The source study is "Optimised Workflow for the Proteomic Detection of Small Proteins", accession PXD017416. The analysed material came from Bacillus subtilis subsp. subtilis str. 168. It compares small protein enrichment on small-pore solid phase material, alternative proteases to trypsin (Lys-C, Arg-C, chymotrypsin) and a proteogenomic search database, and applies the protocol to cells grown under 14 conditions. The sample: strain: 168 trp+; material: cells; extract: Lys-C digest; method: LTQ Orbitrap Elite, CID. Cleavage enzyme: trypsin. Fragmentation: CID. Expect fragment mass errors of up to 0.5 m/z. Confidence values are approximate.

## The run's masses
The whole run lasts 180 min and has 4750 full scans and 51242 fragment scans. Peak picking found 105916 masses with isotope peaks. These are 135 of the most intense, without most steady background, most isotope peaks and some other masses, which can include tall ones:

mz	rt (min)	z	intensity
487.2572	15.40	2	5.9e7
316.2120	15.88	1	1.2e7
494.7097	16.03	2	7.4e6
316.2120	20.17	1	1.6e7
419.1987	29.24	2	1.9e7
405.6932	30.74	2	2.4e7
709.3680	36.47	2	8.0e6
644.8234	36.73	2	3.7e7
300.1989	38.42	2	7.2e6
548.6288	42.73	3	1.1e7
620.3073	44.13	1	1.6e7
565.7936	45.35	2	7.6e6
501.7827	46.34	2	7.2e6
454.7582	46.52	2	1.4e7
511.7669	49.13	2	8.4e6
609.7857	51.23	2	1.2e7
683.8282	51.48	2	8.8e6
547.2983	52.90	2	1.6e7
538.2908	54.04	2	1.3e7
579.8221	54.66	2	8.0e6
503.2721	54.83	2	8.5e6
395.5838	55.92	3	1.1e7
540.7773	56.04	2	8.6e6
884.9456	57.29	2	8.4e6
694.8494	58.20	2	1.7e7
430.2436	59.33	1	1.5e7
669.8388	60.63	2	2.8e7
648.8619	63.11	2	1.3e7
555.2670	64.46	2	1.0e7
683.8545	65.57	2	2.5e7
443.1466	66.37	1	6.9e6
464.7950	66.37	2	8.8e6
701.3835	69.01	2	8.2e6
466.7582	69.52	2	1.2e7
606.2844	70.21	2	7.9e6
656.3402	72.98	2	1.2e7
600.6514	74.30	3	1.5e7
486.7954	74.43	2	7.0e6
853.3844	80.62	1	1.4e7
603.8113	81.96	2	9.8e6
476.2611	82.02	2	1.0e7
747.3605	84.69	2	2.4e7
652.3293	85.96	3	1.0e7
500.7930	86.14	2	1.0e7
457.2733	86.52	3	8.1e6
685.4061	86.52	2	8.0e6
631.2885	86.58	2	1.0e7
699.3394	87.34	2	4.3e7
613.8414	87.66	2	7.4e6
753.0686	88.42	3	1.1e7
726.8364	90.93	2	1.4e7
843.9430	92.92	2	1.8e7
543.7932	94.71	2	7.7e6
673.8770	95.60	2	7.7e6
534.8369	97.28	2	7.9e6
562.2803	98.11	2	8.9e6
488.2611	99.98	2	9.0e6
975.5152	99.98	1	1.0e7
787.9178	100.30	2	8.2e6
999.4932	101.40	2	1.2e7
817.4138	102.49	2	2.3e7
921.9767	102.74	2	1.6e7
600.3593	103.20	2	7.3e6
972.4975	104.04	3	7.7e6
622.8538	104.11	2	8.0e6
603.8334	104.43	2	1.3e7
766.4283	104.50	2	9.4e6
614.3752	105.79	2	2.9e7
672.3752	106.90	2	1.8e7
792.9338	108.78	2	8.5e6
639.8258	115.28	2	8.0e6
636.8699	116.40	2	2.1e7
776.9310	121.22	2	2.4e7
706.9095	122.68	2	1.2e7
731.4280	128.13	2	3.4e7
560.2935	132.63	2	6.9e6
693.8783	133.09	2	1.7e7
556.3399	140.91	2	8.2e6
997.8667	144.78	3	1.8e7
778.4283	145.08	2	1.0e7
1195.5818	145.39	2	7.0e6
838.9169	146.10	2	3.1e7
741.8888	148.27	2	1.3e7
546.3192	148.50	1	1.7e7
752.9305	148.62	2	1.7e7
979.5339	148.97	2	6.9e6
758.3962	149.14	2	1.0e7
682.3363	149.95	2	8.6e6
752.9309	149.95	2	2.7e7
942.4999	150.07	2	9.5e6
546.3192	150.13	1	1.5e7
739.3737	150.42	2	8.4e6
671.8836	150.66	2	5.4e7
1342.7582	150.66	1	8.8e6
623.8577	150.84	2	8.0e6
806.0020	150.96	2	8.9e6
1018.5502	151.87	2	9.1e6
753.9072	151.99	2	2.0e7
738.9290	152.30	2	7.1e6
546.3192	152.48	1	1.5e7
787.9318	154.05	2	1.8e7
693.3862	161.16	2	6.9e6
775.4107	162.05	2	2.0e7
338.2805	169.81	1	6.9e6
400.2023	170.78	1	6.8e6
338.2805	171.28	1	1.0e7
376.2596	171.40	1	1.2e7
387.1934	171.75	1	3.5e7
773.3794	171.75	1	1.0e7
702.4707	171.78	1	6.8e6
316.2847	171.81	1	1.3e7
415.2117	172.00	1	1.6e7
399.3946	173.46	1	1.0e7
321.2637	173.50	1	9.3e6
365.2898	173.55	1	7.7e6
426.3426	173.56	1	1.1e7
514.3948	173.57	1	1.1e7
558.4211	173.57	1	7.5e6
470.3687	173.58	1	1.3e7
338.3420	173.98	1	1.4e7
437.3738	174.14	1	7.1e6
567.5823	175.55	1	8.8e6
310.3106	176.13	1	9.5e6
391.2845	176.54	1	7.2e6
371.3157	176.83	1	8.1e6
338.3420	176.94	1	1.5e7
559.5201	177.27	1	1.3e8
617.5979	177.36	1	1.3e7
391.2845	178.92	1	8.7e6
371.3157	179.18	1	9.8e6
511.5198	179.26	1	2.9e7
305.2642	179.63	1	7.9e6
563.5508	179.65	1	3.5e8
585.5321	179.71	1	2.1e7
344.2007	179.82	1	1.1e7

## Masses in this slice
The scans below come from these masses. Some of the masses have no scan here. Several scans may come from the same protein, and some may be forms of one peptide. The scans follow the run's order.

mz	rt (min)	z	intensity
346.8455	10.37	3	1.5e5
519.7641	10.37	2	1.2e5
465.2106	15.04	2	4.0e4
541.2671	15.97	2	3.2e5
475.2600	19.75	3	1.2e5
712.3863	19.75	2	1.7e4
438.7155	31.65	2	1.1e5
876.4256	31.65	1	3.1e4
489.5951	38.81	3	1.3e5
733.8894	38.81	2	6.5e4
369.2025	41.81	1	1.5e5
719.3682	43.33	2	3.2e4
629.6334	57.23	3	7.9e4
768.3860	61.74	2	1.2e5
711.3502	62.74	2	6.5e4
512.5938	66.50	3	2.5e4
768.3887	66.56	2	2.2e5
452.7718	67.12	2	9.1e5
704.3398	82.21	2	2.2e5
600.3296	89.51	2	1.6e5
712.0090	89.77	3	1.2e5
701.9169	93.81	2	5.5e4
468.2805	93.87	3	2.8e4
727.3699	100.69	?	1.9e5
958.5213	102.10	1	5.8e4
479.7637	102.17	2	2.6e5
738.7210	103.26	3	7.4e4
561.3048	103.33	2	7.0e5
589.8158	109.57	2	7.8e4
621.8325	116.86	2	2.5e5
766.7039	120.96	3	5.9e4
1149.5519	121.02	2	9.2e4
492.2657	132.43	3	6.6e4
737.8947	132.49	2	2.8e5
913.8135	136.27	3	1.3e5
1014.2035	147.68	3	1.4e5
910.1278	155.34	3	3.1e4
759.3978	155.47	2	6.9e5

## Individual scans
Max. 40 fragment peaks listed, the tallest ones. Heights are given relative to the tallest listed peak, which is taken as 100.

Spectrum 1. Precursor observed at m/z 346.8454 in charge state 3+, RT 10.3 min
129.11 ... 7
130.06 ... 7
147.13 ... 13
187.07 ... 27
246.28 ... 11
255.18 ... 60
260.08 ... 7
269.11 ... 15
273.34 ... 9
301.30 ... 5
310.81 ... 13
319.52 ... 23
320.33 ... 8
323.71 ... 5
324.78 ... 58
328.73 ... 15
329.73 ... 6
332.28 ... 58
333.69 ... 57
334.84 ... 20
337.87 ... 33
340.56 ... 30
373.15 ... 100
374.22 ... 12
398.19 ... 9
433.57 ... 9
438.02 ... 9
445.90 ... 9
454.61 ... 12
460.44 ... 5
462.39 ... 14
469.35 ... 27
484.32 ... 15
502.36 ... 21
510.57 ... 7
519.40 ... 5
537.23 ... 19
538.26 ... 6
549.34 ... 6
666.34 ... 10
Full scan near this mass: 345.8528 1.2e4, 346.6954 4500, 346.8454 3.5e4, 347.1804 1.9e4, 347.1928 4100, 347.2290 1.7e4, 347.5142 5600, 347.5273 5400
Annotated peaks: 147.13: y1+ +K; 373.15: y3+ +PE; 187.07: y3++; 502.36: y4+ +E; 301.30: y5++ +V; 433.57: y8++ +HAG; 469.35: y9++ +A; 537.23: b6+; 269.11: b6++; 666.34: b7+ +E; 333.69: b7++; 129.11: y1-H2O+; 130.06: y1-NH3+; 484.32: y4-H2O+; 460.44: y9-H2O++; 519.40: b6-H2O+; 260.08: b6-H2O++; 324.78: b7-H2O++; 438.02: b9-H2O++ or b5+; 374.22: y3+ isotope; 538.26: b6+ isotope
Interpretation: TAHAGVEPEK 0.99

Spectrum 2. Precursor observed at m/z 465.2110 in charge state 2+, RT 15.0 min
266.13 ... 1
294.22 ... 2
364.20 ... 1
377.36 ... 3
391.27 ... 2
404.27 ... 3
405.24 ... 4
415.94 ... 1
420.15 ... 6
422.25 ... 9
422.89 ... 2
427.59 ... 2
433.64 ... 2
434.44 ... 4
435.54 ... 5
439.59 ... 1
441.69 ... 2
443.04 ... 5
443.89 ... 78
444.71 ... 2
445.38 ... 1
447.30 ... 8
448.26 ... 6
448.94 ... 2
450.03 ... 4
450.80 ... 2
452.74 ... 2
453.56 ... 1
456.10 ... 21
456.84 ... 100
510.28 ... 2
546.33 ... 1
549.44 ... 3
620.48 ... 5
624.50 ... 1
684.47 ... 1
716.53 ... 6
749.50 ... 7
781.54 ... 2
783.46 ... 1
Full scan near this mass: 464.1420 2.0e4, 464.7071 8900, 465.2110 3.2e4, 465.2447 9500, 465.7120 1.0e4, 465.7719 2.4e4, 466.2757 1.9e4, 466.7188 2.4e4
Annotated peaks: 549.44: y4+; 620.48: y5+ +A; 749.50: y6+ +E; 510.28: b4+; 456.10: prec-H2O++
Interpretation: (carb)-HEAEIC(cam)K 0.70

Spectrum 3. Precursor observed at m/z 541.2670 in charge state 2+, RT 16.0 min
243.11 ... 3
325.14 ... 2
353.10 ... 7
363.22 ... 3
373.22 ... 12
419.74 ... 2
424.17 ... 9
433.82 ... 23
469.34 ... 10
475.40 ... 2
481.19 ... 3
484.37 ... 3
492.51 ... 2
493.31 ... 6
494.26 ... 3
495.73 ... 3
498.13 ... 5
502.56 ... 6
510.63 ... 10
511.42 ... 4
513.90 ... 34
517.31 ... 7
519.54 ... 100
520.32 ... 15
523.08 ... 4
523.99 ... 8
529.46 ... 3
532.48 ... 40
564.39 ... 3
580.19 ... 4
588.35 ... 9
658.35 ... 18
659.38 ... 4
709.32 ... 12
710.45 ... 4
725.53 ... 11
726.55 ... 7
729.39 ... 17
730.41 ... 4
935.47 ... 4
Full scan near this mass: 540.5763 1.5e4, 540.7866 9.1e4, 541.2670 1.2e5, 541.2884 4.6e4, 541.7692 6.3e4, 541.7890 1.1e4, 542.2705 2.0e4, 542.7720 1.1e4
Compared with scan 1, the neutral mass is about 43.01 Da heavier. The peaks in common include scan 1's y3+, y8++ and y9++. Moved by the same mass: scan 1's b6+ to 580.19, b7+ to 709.32.
Annotated peaks: 373.22: y3+ +PEK; 658.35: y6+ +GVE; 729.39: y7+ +A; 433.82: y8++ +H; 469.34: y9++ +A; 353.10: b3+ +(carb)-TAH; 424.17: b4+ +A; 481.19: b5+ +G; 580.19: b6+ +V; 709.32: b7+ +E; 935.47: b9+ +PE; 325.14: a3+; 532.48: prec-H2O++; 659.38: y6+ isotope; 710.45: b7+ isotope; 730.41: y7+ isotope
Interpretation: (carb)-TAHAGVEPEK 0.85

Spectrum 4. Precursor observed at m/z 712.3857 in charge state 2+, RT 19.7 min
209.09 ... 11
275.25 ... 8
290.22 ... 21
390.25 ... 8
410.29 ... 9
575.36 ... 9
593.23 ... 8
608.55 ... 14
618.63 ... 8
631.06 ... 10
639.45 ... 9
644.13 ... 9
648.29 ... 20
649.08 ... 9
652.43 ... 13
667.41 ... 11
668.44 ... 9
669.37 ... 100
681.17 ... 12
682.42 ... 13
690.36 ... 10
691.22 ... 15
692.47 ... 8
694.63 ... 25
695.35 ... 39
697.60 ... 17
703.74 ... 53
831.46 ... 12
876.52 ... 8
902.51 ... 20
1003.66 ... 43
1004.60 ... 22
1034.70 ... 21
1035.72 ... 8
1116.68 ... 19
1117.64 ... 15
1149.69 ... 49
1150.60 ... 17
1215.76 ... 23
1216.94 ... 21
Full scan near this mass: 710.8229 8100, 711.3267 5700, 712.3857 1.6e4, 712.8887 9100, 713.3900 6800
Annotated peaks: 275.25: y2+ +QK; 390.25: y3+ +D; 831.46: y7+; 902.51: y8+ +A; 1003.66: y9+ +T; 1116.68: y10+ +I; 1215.76: y11+ +V; 608.55: y11++; 644.13: y12++ +A; 209.09: b2+ +HA; 1034.70: b10+; 1149.69: b11+ +D; 639.45: b12++ +Q; 290.22: b3-H2O+; 575.36: b6-H2O+; 703.74: prec-H2O++; 1004.60: y9+ isotope; 1035.72: b10+ isotope; 1117.64: y10+ isotope; 1150.60: b11+ isotope; 1216.94: y11+ isotope
Interpretation: HAVITAVARDDQK 0.99

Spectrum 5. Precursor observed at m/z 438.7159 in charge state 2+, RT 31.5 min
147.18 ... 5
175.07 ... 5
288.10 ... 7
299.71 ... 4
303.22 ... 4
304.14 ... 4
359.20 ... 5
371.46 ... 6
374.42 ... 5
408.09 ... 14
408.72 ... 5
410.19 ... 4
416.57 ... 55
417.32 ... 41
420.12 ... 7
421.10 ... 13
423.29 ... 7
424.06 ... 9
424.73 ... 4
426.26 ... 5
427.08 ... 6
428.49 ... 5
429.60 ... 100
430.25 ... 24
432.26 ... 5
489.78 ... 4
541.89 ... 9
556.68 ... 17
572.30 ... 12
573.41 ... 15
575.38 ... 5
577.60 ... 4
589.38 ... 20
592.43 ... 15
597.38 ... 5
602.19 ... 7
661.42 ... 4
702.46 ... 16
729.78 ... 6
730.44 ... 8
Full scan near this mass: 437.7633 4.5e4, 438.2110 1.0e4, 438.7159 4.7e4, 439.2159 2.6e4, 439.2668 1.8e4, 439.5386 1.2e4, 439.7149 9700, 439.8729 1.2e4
Annotated peaks: 374.42: y3+ +VQK; 573.41: y5+ +AQ; 702.46: y6+ +E; 175.07: b1+ +(carb)-M; 304.14: b2+ +E; 602.19: b5+ +AQV; 730.44: b6+ +Q; 429.60: prec-H2O++
Interpretation: (carb)-MEAQVQK 0.85

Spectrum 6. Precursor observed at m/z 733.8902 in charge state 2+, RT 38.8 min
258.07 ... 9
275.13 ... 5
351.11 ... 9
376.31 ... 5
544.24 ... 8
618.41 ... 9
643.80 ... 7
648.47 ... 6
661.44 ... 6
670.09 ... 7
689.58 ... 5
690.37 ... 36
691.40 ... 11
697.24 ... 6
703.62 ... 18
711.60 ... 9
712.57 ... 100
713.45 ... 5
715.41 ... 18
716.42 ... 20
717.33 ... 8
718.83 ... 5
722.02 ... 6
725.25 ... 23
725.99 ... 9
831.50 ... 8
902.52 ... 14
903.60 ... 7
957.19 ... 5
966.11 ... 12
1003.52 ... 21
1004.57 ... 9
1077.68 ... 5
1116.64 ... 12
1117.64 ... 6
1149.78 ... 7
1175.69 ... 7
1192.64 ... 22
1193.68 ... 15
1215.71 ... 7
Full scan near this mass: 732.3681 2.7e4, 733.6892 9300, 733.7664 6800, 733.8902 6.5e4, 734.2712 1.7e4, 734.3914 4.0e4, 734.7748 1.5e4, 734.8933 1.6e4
Relative to scan 4, the neutral mass is about 43.01 Da heavier. The peaks in common include scan 4's y2+, y7+, y8+, y9+, y10+, y11+ and y12++. Moved by the same mass: scan 4's b10+ to 1077.68, b11+ to 1192.64.
Annotated peaks: 275.13: y2+ +QK; 661.44: y5+ +RDD; 831.50: y7+ +VA; 902.52: y8+ +A; 1003.52: y9+ +T; 1116.64: y10+ +I; 1215.71: y11+ +V; 643.80: y12++ +A; 351.11: b3+ +(carb)-HAV; 1077.68: b10+; 1192.64: b11+ +D; 715.41: y6-NH3+; 618.41: b6-H2O+; 1175.69: b11-NH3+; 725.25: prec-H2O++; 903.60: y8+ isotope; 1004.57: y9+ isotope; 1117.64: y10+ isotope; 1193.68: b11+ isotope
Interpretation: (carb)-HAVITAVARDDQK 0.90

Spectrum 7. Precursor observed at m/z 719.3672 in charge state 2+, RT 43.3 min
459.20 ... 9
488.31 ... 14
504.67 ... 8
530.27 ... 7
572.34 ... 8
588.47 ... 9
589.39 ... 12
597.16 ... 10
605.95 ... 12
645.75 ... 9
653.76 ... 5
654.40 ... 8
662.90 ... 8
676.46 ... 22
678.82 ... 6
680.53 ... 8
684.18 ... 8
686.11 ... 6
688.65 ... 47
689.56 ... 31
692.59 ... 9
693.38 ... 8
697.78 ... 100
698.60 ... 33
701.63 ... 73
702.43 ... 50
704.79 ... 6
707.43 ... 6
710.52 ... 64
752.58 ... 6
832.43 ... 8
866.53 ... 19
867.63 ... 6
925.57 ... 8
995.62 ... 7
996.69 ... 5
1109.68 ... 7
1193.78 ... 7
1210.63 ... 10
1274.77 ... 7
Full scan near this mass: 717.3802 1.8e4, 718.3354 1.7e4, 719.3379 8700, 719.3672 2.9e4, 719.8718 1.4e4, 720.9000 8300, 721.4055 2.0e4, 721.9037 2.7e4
Annotated peaks: 488.31: y4+; 589.39: y5+ +T; 752.58: y6+ +Y; 866.53: y7+ +N; 995.62: y8+ +E; 1109.68: y9+ +N; 1210.63: y10+ +T; 605.95: y10++; 662.90: y11++ +N; 832.43: b7-NH3+; 1274.77: b11-NH3+; 710.52: prec-H2O++; 867.63: y7+ isotope; 996.69: y8+ isotope
Interpretation: LNTNENYTGLK(carb)K 0.80

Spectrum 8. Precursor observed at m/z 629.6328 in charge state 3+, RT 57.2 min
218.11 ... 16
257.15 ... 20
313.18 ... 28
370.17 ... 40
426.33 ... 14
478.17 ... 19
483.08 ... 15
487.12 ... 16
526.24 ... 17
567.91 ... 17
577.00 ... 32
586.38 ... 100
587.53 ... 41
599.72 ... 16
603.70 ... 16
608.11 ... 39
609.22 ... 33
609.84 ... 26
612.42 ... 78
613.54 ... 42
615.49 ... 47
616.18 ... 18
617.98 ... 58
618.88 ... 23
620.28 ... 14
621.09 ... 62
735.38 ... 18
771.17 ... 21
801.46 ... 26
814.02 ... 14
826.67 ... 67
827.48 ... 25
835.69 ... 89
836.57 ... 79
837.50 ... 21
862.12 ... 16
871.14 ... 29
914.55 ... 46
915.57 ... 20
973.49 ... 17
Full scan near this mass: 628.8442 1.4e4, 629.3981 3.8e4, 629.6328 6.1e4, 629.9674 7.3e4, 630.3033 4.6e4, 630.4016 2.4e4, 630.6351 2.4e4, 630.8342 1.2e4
Annotated peaks: 218.11: y2+ +AK; 735.38: y6+; 973.49: y8+ +HT; 487.12: y8++; 801.46: b6+; 914.55: b7+ +L; 526.24: b8++ +H; 577.00: b9++ +T; 771.17: b12++ +VC(cam)E; 835.69: b13++ +E; 871.14: b14++ +A; 426.33: b3-H2O+; 567.91: b9-H2O++; 826.67: b13-H2O++; 862.12: b14-H2O++; 915.57: b7+ isotope
Interpretation: (carb)-LMRENNLHTVC(cam)EEAK 0.80

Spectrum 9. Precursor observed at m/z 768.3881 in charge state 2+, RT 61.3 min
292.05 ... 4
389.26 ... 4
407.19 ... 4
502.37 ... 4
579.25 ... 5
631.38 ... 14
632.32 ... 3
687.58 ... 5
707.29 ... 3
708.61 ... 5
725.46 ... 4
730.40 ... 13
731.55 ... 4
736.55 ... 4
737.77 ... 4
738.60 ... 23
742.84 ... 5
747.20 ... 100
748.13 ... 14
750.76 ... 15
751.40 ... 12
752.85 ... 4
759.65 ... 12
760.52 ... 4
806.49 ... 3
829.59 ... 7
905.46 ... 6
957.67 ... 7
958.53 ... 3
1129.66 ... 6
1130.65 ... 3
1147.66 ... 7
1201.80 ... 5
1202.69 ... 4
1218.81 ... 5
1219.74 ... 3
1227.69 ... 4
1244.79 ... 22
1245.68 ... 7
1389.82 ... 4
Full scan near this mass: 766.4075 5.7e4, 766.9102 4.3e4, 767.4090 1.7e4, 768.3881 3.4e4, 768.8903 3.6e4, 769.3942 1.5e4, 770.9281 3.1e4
Annotated peaks: 502.37: y4+; 631.38: y5+ +E; 730.40: y6+ +V; 829.59: y7+ +V; 957.67: y8+ +Q; 1244.79: y11+ +DGD; 292.05: b2+ +YQ; 407.19: b3+ +D; 579.25: b5+ +GD; 707.29: b6+ +Q; 806.49: b7+ +V; 905.46: b8+ +V; 1147.66: b10+ +EI; 1389.82: b12+ +AK(carb); 1227.69: y11-NH3+; 759.65: prec-H2O++; 632.32: y5+ isotope; 731.55: y6+ isotope; 958.53: y8+ isotope; 1245.68: y11+ isotope
Interpretation: YQDGDQVVEIAK(carb)K 0.90

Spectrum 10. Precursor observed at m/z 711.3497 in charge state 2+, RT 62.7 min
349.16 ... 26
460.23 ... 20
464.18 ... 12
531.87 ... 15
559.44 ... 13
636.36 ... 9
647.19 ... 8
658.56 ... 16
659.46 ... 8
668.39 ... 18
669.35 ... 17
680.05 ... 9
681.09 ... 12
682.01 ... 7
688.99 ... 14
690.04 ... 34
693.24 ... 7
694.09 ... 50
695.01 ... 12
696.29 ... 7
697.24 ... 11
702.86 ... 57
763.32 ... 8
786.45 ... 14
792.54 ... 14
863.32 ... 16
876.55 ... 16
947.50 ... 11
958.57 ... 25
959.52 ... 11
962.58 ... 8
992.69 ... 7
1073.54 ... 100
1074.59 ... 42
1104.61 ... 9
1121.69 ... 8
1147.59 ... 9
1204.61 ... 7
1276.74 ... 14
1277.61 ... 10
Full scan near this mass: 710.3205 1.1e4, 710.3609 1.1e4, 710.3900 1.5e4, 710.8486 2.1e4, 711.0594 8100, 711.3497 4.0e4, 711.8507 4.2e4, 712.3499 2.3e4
Annotated peaks: 460.23: y4+; 559.44: y5+ +V; 658.56: y6+ +V; 786.45: y7+ +Q; 958.57: y9+ +GD; 1073.54: y10+ +D; 349.16: b2+ +(cam)-YQ; 464.18: b3+ +D; 636.36: b5+ +GD; 863.32: b7+ +QV; 962.58: b8+ +V; 1204.61: b10+ +EI; 659.46: y6+ isotope; 959.52: y9+ isotope; 1074.59: y10+ isotope
Interpretation: (cam)-YQDGDQVVEIAK 0.70

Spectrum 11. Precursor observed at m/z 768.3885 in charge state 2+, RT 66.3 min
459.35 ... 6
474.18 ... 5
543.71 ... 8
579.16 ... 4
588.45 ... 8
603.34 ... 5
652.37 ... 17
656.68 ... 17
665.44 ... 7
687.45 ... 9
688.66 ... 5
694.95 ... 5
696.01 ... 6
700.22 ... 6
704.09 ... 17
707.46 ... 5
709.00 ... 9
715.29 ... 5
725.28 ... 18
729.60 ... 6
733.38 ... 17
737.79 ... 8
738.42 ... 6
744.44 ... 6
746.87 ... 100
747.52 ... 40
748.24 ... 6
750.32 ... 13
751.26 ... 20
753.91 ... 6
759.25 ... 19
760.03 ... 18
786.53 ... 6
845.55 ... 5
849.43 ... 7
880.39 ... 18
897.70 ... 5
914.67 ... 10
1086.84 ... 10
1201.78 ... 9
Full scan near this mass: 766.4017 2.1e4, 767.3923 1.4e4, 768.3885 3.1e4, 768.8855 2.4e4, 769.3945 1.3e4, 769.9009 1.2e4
Annotated peaks: 459.35: y4+; 588.45: y5+ +E; 687.45: y6+ +V; 786.53: y7+ +V; 914.67: y8+ +Q; 1086.84: y10+ +GD; 1201.78: y11+ +D; 665.44: y12++ +Q; 750.32: b6+; 849.43: b7+ +V; 897.70: y8-NH3+; 733.38: b6-NH3+; 759.25: prec-H2O++
Interpretation: (carb)-YQDGDQVVEIAKK 0.90

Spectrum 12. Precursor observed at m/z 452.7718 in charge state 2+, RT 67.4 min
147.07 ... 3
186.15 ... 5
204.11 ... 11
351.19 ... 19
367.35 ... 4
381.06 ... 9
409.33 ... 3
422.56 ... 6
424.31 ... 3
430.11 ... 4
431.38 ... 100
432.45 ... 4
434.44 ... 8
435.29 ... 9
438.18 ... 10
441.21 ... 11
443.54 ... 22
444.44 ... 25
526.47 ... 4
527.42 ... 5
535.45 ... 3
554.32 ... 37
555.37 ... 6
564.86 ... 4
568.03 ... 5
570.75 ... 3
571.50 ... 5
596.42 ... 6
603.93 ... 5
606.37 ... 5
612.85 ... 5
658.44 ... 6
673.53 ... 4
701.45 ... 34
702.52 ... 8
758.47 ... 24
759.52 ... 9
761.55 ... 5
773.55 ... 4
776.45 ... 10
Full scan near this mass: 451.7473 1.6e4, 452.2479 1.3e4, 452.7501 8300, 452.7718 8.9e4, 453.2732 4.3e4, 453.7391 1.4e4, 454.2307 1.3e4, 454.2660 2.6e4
Annotated peaks: 147.07: y1+ +K; 204.11: y2+ +G; 351.19: y3+ +F; 535.45: y5+ +AI; 606.37: y6+ +A; 441.21: b4+; 554.32: b5+ +I; 701.45: b6+ +F; 758.47: b7+ +G; 186.15: y2-H2O+; 424.31: b4-NH3+; 443.54: prec-H2O++; 555.37: b5+ isotope; 702.52: b6+ isotope; 759.52: b7+ isotope
Interpretation: (carb)-VRAAIFGK 0.85

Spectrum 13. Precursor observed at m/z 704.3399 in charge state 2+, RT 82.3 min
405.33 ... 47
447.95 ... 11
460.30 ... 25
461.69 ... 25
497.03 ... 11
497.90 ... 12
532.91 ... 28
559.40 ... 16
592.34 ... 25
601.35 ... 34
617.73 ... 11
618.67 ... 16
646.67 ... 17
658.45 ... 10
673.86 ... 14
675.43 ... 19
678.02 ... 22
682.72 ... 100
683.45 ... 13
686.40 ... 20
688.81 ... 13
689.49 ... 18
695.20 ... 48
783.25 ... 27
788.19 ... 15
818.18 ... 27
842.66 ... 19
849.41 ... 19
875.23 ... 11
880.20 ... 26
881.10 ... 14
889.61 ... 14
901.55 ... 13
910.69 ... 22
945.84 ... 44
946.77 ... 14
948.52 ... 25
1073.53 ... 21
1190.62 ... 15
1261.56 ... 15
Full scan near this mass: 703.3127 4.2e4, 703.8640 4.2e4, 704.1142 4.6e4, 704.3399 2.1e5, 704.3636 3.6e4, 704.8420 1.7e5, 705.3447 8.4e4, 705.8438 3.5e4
Compared with scan 11, the neutral mass is about 128.10 Da lighter. Recurring here: scan 11's b7+. Moved by the same mass, divided by the ion's charge: scan 11's y5+ to 460.30 (y4+ here), y6+ to 559.40 (y5+ here), y7+ to 658.45 (y6+ here), y11+ to 1073.53 (y10+ here), y12++ to 601.35 (y11++ here).
Annotated peaks: 460.30: y4+; 559.40: y5+ +V; 658.45: y6+ +V; 901.55: y8+ +DQ; 1073.53: y10+ +DG; 601.35: y11++ +Q; 849.41: b7+; 948.52: b8+ +V; 1190.62: b10+ +EI; 1261.56: b11+ +A; 695.20: prec-H2O++
Interpretation: (carb)-YQDGDQVVEIAK 0.90

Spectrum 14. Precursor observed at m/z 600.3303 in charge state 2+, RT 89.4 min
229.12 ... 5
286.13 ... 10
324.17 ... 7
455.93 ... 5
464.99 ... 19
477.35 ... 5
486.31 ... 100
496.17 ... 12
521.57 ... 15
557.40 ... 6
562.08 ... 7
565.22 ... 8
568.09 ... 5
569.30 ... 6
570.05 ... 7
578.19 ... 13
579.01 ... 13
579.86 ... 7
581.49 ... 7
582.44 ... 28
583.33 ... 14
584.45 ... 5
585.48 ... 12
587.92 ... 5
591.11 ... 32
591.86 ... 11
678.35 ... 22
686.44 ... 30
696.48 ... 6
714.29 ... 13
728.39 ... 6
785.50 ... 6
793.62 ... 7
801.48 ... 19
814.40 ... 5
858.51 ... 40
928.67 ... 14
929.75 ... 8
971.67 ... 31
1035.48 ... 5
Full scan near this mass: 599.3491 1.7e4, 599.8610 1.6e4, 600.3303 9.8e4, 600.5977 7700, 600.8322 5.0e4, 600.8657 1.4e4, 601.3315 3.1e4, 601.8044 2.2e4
Annotated peaks: 486.31: y4+; 686.44: y6+ +SL; 801.48: y7+ +D; 858.51: y8+ +G; 971.67: y9+ +L; 229.12: b2+ +EV; 714.29: b7+; 581.49: y5-H2O+; 582.44: y5-NH3+; 477.35: y9-H2O++; 324.17: b3-H2O+; 496.17: b5-H2O+; 696.48: b7-H2O+; 1035.48: b10-H2O+; 591.11: prec-H2O++
Interpretation: EVLGDSLPELK 0.99

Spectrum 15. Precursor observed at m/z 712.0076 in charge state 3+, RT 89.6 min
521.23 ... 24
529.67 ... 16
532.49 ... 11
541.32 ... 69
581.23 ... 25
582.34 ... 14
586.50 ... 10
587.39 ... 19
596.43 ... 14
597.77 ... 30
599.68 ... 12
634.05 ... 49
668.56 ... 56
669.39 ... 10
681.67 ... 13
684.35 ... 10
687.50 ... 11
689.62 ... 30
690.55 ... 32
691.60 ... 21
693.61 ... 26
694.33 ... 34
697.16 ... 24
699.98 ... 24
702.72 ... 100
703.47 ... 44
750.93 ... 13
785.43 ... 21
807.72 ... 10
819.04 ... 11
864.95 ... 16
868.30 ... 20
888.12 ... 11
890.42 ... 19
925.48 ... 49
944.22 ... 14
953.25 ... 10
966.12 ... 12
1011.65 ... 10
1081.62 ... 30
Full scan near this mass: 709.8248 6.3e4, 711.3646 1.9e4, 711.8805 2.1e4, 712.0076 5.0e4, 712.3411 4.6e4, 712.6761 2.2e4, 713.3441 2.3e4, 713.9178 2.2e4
Annotated peaks: 521.23: y5+; 868.30: y8+ +YAL; 925.48: y9+ +G; 750.93: b14++; 807.72: b15++ +L; 864.95: b16++ +D; 966.12: b18++ +SD; 596.43: b11-H2O++; 634.05: b12++ or y6+
Interpretation: ALDRSMITASYGYALDSDGK 0.90

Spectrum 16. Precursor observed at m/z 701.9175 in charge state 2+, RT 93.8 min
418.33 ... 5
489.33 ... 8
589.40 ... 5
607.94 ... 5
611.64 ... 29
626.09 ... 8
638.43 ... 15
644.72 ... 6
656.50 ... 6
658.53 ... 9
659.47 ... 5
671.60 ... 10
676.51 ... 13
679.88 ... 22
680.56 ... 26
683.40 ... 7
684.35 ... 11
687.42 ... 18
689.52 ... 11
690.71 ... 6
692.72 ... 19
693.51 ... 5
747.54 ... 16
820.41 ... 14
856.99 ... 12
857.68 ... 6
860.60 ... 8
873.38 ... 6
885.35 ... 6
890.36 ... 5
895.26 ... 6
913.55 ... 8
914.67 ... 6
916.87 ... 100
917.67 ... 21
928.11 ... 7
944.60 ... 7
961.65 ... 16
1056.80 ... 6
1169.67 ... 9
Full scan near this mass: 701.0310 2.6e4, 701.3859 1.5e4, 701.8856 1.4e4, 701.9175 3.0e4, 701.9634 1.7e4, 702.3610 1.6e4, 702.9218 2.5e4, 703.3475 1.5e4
Annotated peaks: 418.33: y4+; 589.40: y5+ +K(carb); 676.51: y6+ +S; 747.54: y7+ +A; 860.60: y8+ +I; 961.65: y9+ +T; 656.50: b7+; 1169.67: b12+; 658.53: y6-H2O+; 944.60: y9-NH3+; 607.94: y12-H2O++; 638.43: b7-H2O+
Interpretation: GISAITIASK(carb)AISK 0.90

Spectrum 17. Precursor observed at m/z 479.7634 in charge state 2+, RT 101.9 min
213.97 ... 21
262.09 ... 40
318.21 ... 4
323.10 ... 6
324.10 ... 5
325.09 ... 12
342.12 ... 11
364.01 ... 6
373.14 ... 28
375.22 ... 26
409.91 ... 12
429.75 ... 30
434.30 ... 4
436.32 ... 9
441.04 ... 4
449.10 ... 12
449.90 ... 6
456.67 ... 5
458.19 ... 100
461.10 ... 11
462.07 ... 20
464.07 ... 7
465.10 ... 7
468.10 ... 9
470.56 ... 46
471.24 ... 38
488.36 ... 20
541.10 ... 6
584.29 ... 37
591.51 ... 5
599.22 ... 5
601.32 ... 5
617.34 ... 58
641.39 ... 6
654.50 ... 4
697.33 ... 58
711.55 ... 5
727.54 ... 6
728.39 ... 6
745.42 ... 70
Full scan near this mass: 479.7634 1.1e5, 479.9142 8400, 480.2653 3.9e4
Annotated peaks: 262.09: y2+ +DK; 375.22: y3+ +I; 488.36: y4+ +L; 617.34: y5+ +E; 745.42: y6+ +Q; 373.14: y6++; 429.75: y7++ +I; 213.97: b2+ +(carb)-GI; 342.12: b3+ +Q; 584.29: b5+ +EL; 697.33: b6+ +I; 325.09: b3-NH3+; 470.56: prec-H2O++
Interpretation: (carb)-GIQELIDK 0.85

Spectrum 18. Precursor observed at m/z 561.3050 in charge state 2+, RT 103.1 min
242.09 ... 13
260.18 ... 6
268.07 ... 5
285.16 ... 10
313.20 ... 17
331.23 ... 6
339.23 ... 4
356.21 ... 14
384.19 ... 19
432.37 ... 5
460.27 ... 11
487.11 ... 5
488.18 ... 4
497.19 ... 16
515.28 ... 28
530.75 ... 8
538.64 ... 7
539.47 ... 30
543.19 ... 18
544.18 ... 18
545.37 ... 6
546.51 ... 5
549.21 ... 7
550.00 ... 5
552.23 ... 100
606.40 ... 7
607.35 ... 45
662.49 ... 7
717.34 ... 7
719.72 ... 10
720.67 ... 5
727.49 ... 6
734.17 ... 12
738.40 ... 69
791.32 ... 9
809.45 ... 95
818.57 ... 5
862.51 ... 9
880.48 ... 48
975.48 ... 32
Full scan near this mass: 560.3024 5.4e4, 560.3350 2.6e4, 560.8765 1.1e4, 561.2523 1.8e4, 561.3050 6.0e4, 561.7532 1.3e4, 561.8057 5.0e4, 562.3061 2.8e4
Annotated peaks: 260.18: y2+ +IK; 331.23: y3+ +A; 460.27: y4+ +E; 607.35: y5+ +F; 738.40: y6+ +M; 809.45: y7+ +A; 880.48: y8+ +A; 242.09: b3+ +AGL; 313.20: b4+ +A; 384.19: b5+ +A; 515.28: b6+ +M; 662.49: b7+ +F; 791.32: b8+ +E; 862.51: b9+ +A; 975.48: b10+ +I; 285.16: a4+; 356.21: a5+; 497.19: b6-H2O+ or y9++; 552.23: prec-H2O++
Interpretation: AGLAAMFEAIK 0.99

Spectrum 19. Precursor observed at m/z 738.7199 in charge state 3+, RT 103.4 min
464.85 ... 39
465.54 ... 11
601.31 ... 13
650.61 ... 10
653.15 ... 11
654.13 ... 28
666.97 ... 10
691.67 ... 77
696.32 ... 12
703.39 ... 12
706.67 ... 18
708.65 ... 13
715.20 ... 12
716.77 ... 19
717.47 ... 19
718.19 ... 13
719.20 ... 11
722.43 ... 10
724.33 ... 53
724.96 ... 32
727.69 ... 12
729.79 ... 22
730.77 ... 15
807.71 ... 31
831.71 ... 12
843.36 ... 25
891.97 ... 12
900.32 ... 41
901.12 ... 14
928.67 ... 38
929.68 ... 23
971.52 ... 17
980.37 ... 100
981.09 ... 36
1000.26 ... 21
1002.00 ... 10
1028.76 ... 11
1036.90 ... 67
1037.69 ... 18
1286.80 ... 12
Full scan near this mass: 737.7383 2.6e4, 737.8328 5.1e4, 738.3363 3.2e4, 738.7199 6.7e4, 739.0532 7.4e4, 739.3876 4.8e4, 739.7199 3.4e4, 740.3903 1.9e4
Annotated peaks: 831.71: y8+; 928.67: y9+ +P; 464.85: y9++; 807.71: y15++; 843.36: y16++ +A; 900.32: y17++ +N; 980.37: y18++ +C(cam); 1036.90: y19++ +I; 691.67: y19+++; 601.31: b5+; 1286.80: b11+; 717.47: y7-NH3+; 929.68: y9+ isotope
Interpretation: (carb)-VIC(cam)NASVEDRVPPFLRGGGK 0.40

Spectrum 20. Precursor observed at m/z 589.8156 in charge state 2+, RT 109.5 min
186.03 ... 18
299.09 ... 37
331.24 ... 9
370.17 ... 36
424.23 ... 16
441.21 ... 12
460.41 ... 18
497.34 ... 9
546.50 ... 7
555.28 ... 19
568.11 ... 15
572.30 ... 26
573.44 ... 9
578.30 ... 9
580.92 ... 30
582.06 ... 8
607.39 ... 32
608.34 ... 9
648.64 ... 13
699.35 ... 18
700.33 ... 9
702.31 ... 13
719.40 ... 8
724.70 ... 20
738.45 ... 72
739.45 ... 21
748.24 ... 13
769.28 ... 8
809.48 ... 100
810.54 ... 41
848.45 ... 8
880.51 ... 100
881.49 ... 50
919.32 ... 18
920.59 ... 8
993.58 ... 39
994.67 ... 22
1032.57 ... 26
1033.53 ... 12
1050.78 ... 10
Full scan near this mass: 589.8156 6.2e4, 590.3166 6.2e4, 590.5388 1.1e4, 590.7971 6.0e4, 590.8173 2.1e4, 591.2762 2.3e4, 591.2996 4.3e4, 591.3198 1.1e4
Compared with scan 18, the neutral mass is about 57.02 Da heavier. The peaks in common include scan 18's y3+, y4+, y5+, y6+, y7+ and y8+. Moved by the same mass: scan 18's b3+ to 299.09, b4+ to 370.17, b5+ to 441.21, b6+ to 572.30, b7+ to 719.40.
Annotated peaks: 331.24: y3+ +AIK; 460.41: y4+ +E; 607.39: y5+ +F; 738.45: y6+ +M; 809.48: y7+ +A; 880.51: y8+ +A; 993.58: y9+ +L; 497.34: y9++; 186.03: b2+ +(cam)-AG; 299.09: b3+ +L; 370.17: b4+ +A; 441.21: b5+ +A; 572.30: b6+ +M; 719.40: b7+ +F; 848.45: b8+ +E; 1032.57: b10+ +AI; 580.92: prec-H2O++; 573.44: b6+ isotope; 608.34: y5+ isotope; 739.45: y6+ isotope; 810.54: y7+ isotope; 881.49: y8+ isotope; 994.67: y9+ isotope
Interpretation: (cam)-AGLAAMFEAIK 0.85

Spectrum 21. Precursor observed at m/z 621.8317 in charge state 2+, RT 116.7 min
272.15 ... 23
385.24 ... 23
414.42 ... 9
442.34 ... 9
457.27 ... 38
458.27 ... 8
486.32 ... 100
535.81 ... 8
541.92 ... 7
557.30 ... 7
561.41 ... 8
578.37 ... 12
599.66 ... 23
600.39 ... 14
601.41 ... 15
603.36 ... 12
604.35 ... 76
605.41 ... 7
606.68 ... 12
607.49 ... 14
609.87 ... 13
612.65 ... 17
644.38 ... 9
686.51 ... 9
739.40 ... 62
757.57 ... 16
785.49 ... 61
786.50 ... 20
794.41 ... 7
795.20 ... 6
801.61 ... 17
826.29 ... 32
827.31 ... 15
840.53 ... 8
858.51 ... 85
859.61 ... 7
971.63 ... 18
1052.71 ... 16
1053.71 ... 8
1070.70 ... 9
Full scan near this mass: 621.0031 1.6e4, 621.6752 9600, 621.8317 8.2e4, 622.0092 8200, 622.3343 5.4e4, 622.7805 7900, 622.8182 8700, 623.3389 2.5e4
Against scan 14, the neutral mass is about 43.00 Da heavier. Shared peaks include scan 14's y4+, y6+, y7+, y8+ and y9+. Moved by the same mass: scan 14's b2+ to 272.15, b7+ to 757.57.
Annotated peaks: 486.32: y4+; 686.51: y6+ +SL; 801.61: y7+ +D; 858.51: y8+ +G; 971.63: y9+ +L; 1070.70: y10+ +V; 535.81: y10++; 272.15: b2+ +(carb)-EV; 385.24: b3+ +L; 442.34: b4+ +G; 557.30: b5+ +D; 644.38: b6+ +S; 757.57: b7+ +L; 840.53: y8-H2O+; 1052.71: y10-H2O+; 739.40: b7-H2O+; 859.61: y8+ isotope
Interpretation: (carb)-EVLGDSLPELK 0.90

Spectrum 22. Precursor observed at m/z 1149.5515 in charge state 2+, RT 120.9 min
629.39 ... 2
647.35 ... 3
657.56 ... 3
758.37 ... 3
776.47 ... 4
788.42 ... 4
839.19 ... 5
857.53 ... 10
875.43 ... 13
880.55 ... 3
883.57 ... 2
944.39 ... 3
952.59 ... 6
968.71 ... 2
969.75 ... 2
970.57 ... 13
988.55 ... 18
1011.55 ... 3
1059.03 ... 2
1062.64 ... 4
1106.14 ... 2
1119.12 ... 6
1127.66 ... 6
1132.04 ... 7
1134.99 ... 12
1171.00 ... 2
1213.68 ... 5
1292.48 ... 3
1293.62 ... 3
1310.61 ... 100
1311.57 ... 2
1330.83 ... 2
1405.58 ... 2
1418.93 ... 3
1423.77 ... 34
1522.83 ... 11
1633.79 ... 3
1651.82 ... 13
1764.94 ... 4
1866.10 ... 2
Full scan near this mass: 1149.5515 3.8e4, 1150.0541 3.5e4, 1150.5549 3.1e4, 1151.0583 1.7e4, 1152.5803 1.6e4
Annotated peaks: 880.55: y8+; 1011.55: y9+ +M; 1213.68: y11+ +SD; 1310.61: y12+ +P; 1423.77: y13+ +L; 1522.83: y14+ +V; 1651.82: y15+ +E; 1764.94: y16+ +I; 1866.10: y17+ +T; 1106.14: y20++ +PFT; 647.35: b6+; 776.47: b7+ +E; 875.43: b8+ +V; 988.55: b9+ +L; 1418.93: b13+; 1633.79: y15-H2O+; 629.39: b6-H2O+; 758.37: b7-H2O+; 857.53: b8-H2O+; 970.57: b9-H2O+; 1311.57: y12+ isotope
Interpretation: SPFTTIEVLPSDMGGNYDNLK 0.99

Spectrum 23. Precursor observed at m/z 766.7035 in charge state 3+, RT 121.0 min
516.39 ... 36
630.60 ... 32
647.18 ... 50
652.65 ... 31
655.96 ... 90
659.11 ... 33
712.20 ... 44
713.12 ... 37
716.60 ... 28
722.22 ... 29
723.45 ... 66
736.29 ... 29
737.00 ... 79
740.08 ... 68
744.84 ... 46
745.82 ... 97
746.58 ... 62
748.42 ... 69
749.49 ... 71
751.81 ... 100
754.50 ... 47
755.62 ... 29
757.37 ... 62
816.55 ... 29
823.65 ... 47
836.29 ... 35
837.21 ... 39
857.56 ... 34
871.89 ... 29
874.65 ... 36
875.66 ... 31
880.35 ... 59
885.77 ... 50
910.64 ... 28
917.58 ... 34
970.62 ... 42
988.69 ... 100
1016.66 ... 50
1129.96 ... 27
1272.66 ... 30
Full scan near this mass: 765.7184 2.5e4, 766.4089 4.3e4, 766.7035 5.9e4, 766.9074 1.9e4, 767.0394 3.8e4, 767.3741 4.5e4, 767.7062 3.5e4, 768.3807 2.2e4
Annotated peaks: 880.35: y8+; 655.96: y12++; 712.20: y13++ +L; 988.69: b9+; 823.65: y7+ or b16++
Interpretation: SPFTTIEVLPSDMGGNYDNLK 0.90

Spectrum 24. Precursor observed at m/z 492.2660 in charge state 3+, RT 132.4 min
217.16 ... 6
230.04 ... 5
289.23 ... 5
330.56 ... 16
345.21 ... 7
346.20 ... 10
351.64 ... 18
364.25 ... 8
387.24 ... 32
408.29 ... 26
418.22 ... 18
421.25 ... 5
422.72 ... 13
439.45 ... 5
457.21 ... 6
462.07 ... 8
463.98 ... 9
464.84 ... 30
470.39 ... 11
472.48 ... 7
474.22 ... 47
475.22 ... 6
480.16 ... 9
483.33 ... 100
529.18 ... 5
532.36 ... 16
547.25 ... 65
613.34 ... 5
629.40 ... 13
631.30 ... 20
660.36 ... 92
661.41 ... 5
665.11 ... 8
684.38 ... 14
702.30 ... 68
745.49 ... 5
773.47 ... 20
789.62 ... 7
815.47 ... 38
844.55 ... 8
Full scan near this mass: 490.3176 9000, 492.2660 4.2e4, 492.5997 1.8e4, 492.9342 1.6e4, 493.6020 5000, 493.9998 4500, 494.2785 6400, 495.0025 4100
Annotated peaks: 289.23: y3+ +AAK; 418.22: y4+ +E; 547.25: y5+ +E; 660.36: y6+ +I; 773.47: y7+ +I; 387.24: y7++; 844.55: y8+ +A; 422.72: y8++; 472.48: y9++ +V; 532.36: b5+; 631.30: b6+ +V; 702.30: b7+ +A; 351.64: b7++; 815.47: b8+ +I; 408.29: b8++; 464.84: b9++ +I; 629.40: b12++ +EEA; 665.11: b13++ +A; 613.34: b6-H2O+; 684.38: b7-H2O+; 661.41: y6+ isotope
Interpretation: TAEMVVAIIEEAAK 0.99

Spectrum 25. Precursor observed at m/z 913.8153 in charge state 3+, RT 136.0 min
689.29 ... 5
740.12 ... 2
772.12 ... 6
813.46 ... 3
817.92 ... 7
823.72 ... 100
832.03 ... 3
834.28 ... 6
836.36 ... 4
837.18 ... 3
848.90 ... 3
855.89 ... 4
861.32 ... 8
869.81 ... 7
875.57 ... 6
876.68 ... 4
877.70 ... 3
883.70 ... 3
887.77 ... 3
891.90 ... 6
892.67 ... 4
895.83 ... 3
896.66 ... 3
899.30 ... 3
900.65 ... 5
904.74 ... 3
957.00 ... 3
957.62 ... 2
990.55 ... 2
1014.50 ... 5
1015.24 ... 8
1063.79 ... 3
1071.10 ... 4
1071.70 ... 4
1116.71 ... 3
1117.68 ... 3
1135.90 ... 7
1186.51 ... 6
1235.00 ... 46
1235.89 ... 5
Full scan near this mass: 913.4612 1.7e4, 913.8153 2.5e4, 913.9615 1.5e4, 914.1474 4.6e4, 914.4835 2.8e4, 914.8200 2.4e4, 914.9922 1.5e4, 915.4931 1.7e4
Annotated peaks: 689.29: y6+; 990.55: y9+ +DSV; 772.12: y14++; 900.65: y16++ +QE; 1071.10: y19++ +LDL; 1235.00: y22++ +PTE; 823.72: y22+++
Interpretation: TGLPTELDLQEPERVADSVALMNLK 0.99

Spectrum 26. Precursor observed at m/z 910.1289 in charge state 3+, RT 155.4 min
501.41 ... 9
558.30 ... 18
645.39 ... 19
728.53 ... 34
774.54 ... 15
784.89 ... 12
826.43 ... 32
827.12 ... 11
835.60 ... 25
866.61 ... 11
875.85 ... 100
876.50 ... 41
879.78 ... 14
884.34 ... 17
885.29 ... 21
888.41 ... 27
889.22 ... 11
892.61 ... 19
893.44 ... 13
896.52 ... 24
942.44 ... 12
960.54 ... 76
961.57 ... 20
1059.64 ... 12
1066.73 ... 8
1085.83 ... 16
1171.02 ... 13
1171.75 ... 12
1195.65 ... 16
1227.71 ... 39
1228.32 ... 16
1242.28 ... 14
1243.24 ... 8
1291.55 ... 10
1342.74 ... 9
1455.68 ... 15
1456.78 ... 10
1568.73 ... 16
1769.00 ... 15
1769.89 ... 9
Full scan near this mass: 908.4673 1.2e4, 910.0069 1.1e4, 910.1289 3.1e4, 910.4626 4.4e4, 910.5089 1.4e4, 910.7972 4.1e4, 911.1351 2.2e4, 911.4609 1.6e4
Annotated peaks: 501.41: y5+; 558.30: y6+ +G; 645.39: y7+ +S; 774.54: y8+ +E; 960.54: y10+ +GE; 1059.64: y11+ +V; 888.41: y17++; 1066.73: b9+; 1195.65: b10+ +E; 1342.74: b11+ +F; 1455.68: b12+ +I; 728.53: b12++; 1568.73: b13+ +I; 784.89: b13++; 835.60: b14++ +T; 1769.00: b15+ +V; 885.29: b15++; 1171.02: b21++; 1227.71: b22++ +I; 1291.55: b24++ +GA; 942.44: y10-H2O+; 826.43: b14-H2O++; 875.85: b15-H2O++; 961.57: y10+ isotope; 1456.78: b12+ isotope; 1769.89: b15+ isotope
Interpretation: (carb)-EENIEHGTIEFIITVGEESGLIGAK 0.35

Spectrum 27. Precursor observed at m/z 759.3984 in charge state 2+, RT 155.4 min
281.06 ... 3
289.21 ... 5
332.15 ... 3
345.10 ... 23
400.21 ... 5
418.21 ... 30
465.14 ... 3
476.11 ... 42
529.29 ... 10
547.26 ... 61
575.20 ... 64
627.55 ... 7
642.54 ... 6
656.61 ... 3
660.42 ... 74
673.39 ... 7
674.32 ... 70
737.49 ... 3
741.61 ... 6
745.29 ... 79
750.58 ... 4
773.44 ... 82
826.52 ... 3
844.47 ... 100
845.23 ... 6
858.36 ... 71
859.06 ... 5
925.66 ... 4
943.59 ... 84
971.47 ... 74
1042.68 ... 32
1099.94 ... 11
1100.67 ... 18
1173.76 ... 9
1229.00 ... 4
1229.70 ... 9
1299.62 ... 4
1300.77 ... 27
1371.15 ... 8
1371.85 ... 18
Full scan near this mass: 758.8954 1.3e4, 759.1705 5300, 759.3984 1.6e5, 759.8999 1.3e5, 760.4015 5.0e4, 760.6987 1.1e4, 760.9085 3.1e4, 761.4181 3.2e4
Relative to scan 24, this peptide measures about 43.01 Da heavier. The peaks in common include scan 24's y3+, y4+, y5+, y6+, y7+ and y8+. Moved by the same mass: scan 24's b5+ to 575.20, b6+ to 674.32, b7+ to 745.29, b8+ to 858.36.
Annotated peaks: 289.21: y3+ +AAK; 418.21: y4+ +E; 547.26: y5+ +E; 660.42: y6+ +I; 773.44: y7+ +I; 844.47: y8+ +A; 943.59: y9+ +V; 1042.68: y10+ +V; 1173.76: y11+ +M; 345.10: b3+ +(carb)-TAE; 476.11: b4+ +M; 575.20: b5+ +V; 674.32: b6+ +V; 745.29: b7+ +A; 858.36: b8+ +I; 971.47: b9+ +I; 1100.67: b10+ +E; 1229.70: b11+ +E; 1300.77: b12+ +A; 1371.85: b13+ +A; 400.21: y4-H2O+; 529.29: y5-H2O+; 826.52: y8-H2O+; 925.66: y9-H2O+; 750.58: prec-H2O++
Interpretation: (carb)-TAEMVVAIIEEAAK 0.90

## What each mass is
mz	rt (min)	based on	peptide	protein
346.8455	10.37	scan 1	TAHAGVEPEK	yqjE
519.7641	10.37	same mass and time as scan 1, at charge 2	TAHAGVEPEK	yqjE
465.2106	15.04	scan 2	(carb)-HEAEIC(cam)K (uncertain)	yqjE, if the peptide is right
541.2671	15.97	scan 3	(carb)-TAHAGVEPEK	yqjE
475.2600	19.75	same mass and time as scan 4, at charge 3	HAVITAVARDDQK	lipA
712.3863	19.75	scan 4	HAVITAVARDDQK	lipA
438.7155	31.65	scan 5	(carb)-MEAQVQK	yqjE
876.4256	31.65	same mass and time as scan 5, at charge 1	(carb)-MEAQVQK	yqjE
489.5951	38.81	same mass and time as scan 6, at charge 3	(carb)-HAVITAVARDDQK	lipA
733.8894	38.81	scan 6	(carb)-HAVITAVARDDQK	lipA
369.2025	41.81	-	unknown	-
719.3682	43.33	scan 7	LNTNENYTGLK(carb)K (uncertain)	lipA, if the peptide is right
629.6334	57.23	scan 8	(carb)-LMRENNLHTVC(cam)EEAK (uncertain)	lipA, if the peptide is right
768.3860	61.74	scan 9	YQDGDQVVEIAK(carb)K	yqjE
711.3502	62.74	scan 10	(cam)-YQDGDQVVEIAK (uncertain)	yqjE, if the peptide is right
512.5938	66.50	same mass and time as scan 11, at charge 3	(carb)-YQDGDQVVEIAKK	yqjE
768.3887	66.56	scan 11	(carb)-YQDGDQVVEIAKK	yqjE
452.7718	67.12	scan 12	(carb)-VRAAIFGK	yqjE
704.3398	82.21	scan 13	(carb)-YQDGDQVVEIAK	yqjE
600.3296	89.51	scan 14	EVLGDSLPELK	rph
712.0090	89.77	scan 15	ALDRSMITASYGYALDSDGK	yqjE
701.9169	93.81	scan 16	GISAITIASK(carb)AISK	yqjE
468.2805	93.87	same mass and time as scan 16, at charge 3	GISAITIASK(carb)AISK	yqjE
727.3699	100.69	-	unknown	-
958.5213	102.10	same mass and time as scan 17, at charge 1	(carb)-GIQELIDK	rph
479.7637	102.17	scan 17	(carb)-GIQELIDK	rph
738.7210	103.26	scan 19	(carb)-VIC(cam)NASVEDRVPPFLRGGGK (only a guess)	rph, if the peptide is right
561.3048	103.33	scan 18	AGLAAMFEAIK	yqjE
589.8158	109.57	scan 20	(cam)-AGLAAMFEAIK	yqjE
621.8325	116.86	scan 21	(carb)-EVLGDSLPELK	rph
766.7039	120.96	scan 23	SPFTTIEVLPSDMGGNYDNLK	lipA
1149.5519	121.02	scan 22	SPFTTIEVLPSDMGGNYDNLK	lipA
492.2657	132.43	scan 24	TAEMVVAIIEEAAK	yqjE
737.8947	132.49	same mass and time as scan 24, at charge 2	TAEMVVAIIEEAAK	yqjE
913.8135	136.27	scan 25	TGLPTELDLQEPERVADSVALMNLK	lipA
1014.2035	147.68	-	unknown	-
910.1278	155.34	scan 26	(carb)-EENIEHGTIEFIITVGEESGLIGAK (only a guess)	yqjE, if the peptide is right
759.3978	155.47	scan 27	(carb)-TAEMVVAIIEEAAK	yqjE

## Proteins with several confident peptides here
- Scans 1, 3, 5, 9, 11, 12, 13, 15, 16, 18, 20, 24 and 27: 9 peptides of Uncharacterized protein YqjE (yqjE, P54542). These scans cover residues 109-119, 148-167, 181-212, 256-262, 291-303 and 358-371 of its 371 residues. Scans 2, 10 and 26 may belong here too.
- Scans 4, 6, 22, 23 and 25: 3 peptides of Lipoyl synthase (lipA, O32129). These scans cover residues 78-115 and 133-153 of its 298 residues. Scans 7 and 8 may belong here too.
- Scans 14, 17 and 21: 2 peptides of Ribonuclease PH (rph, P28619). These scans cover residues 225-232 and 235-245 of its 245 residues. Scan 19 may belong here too.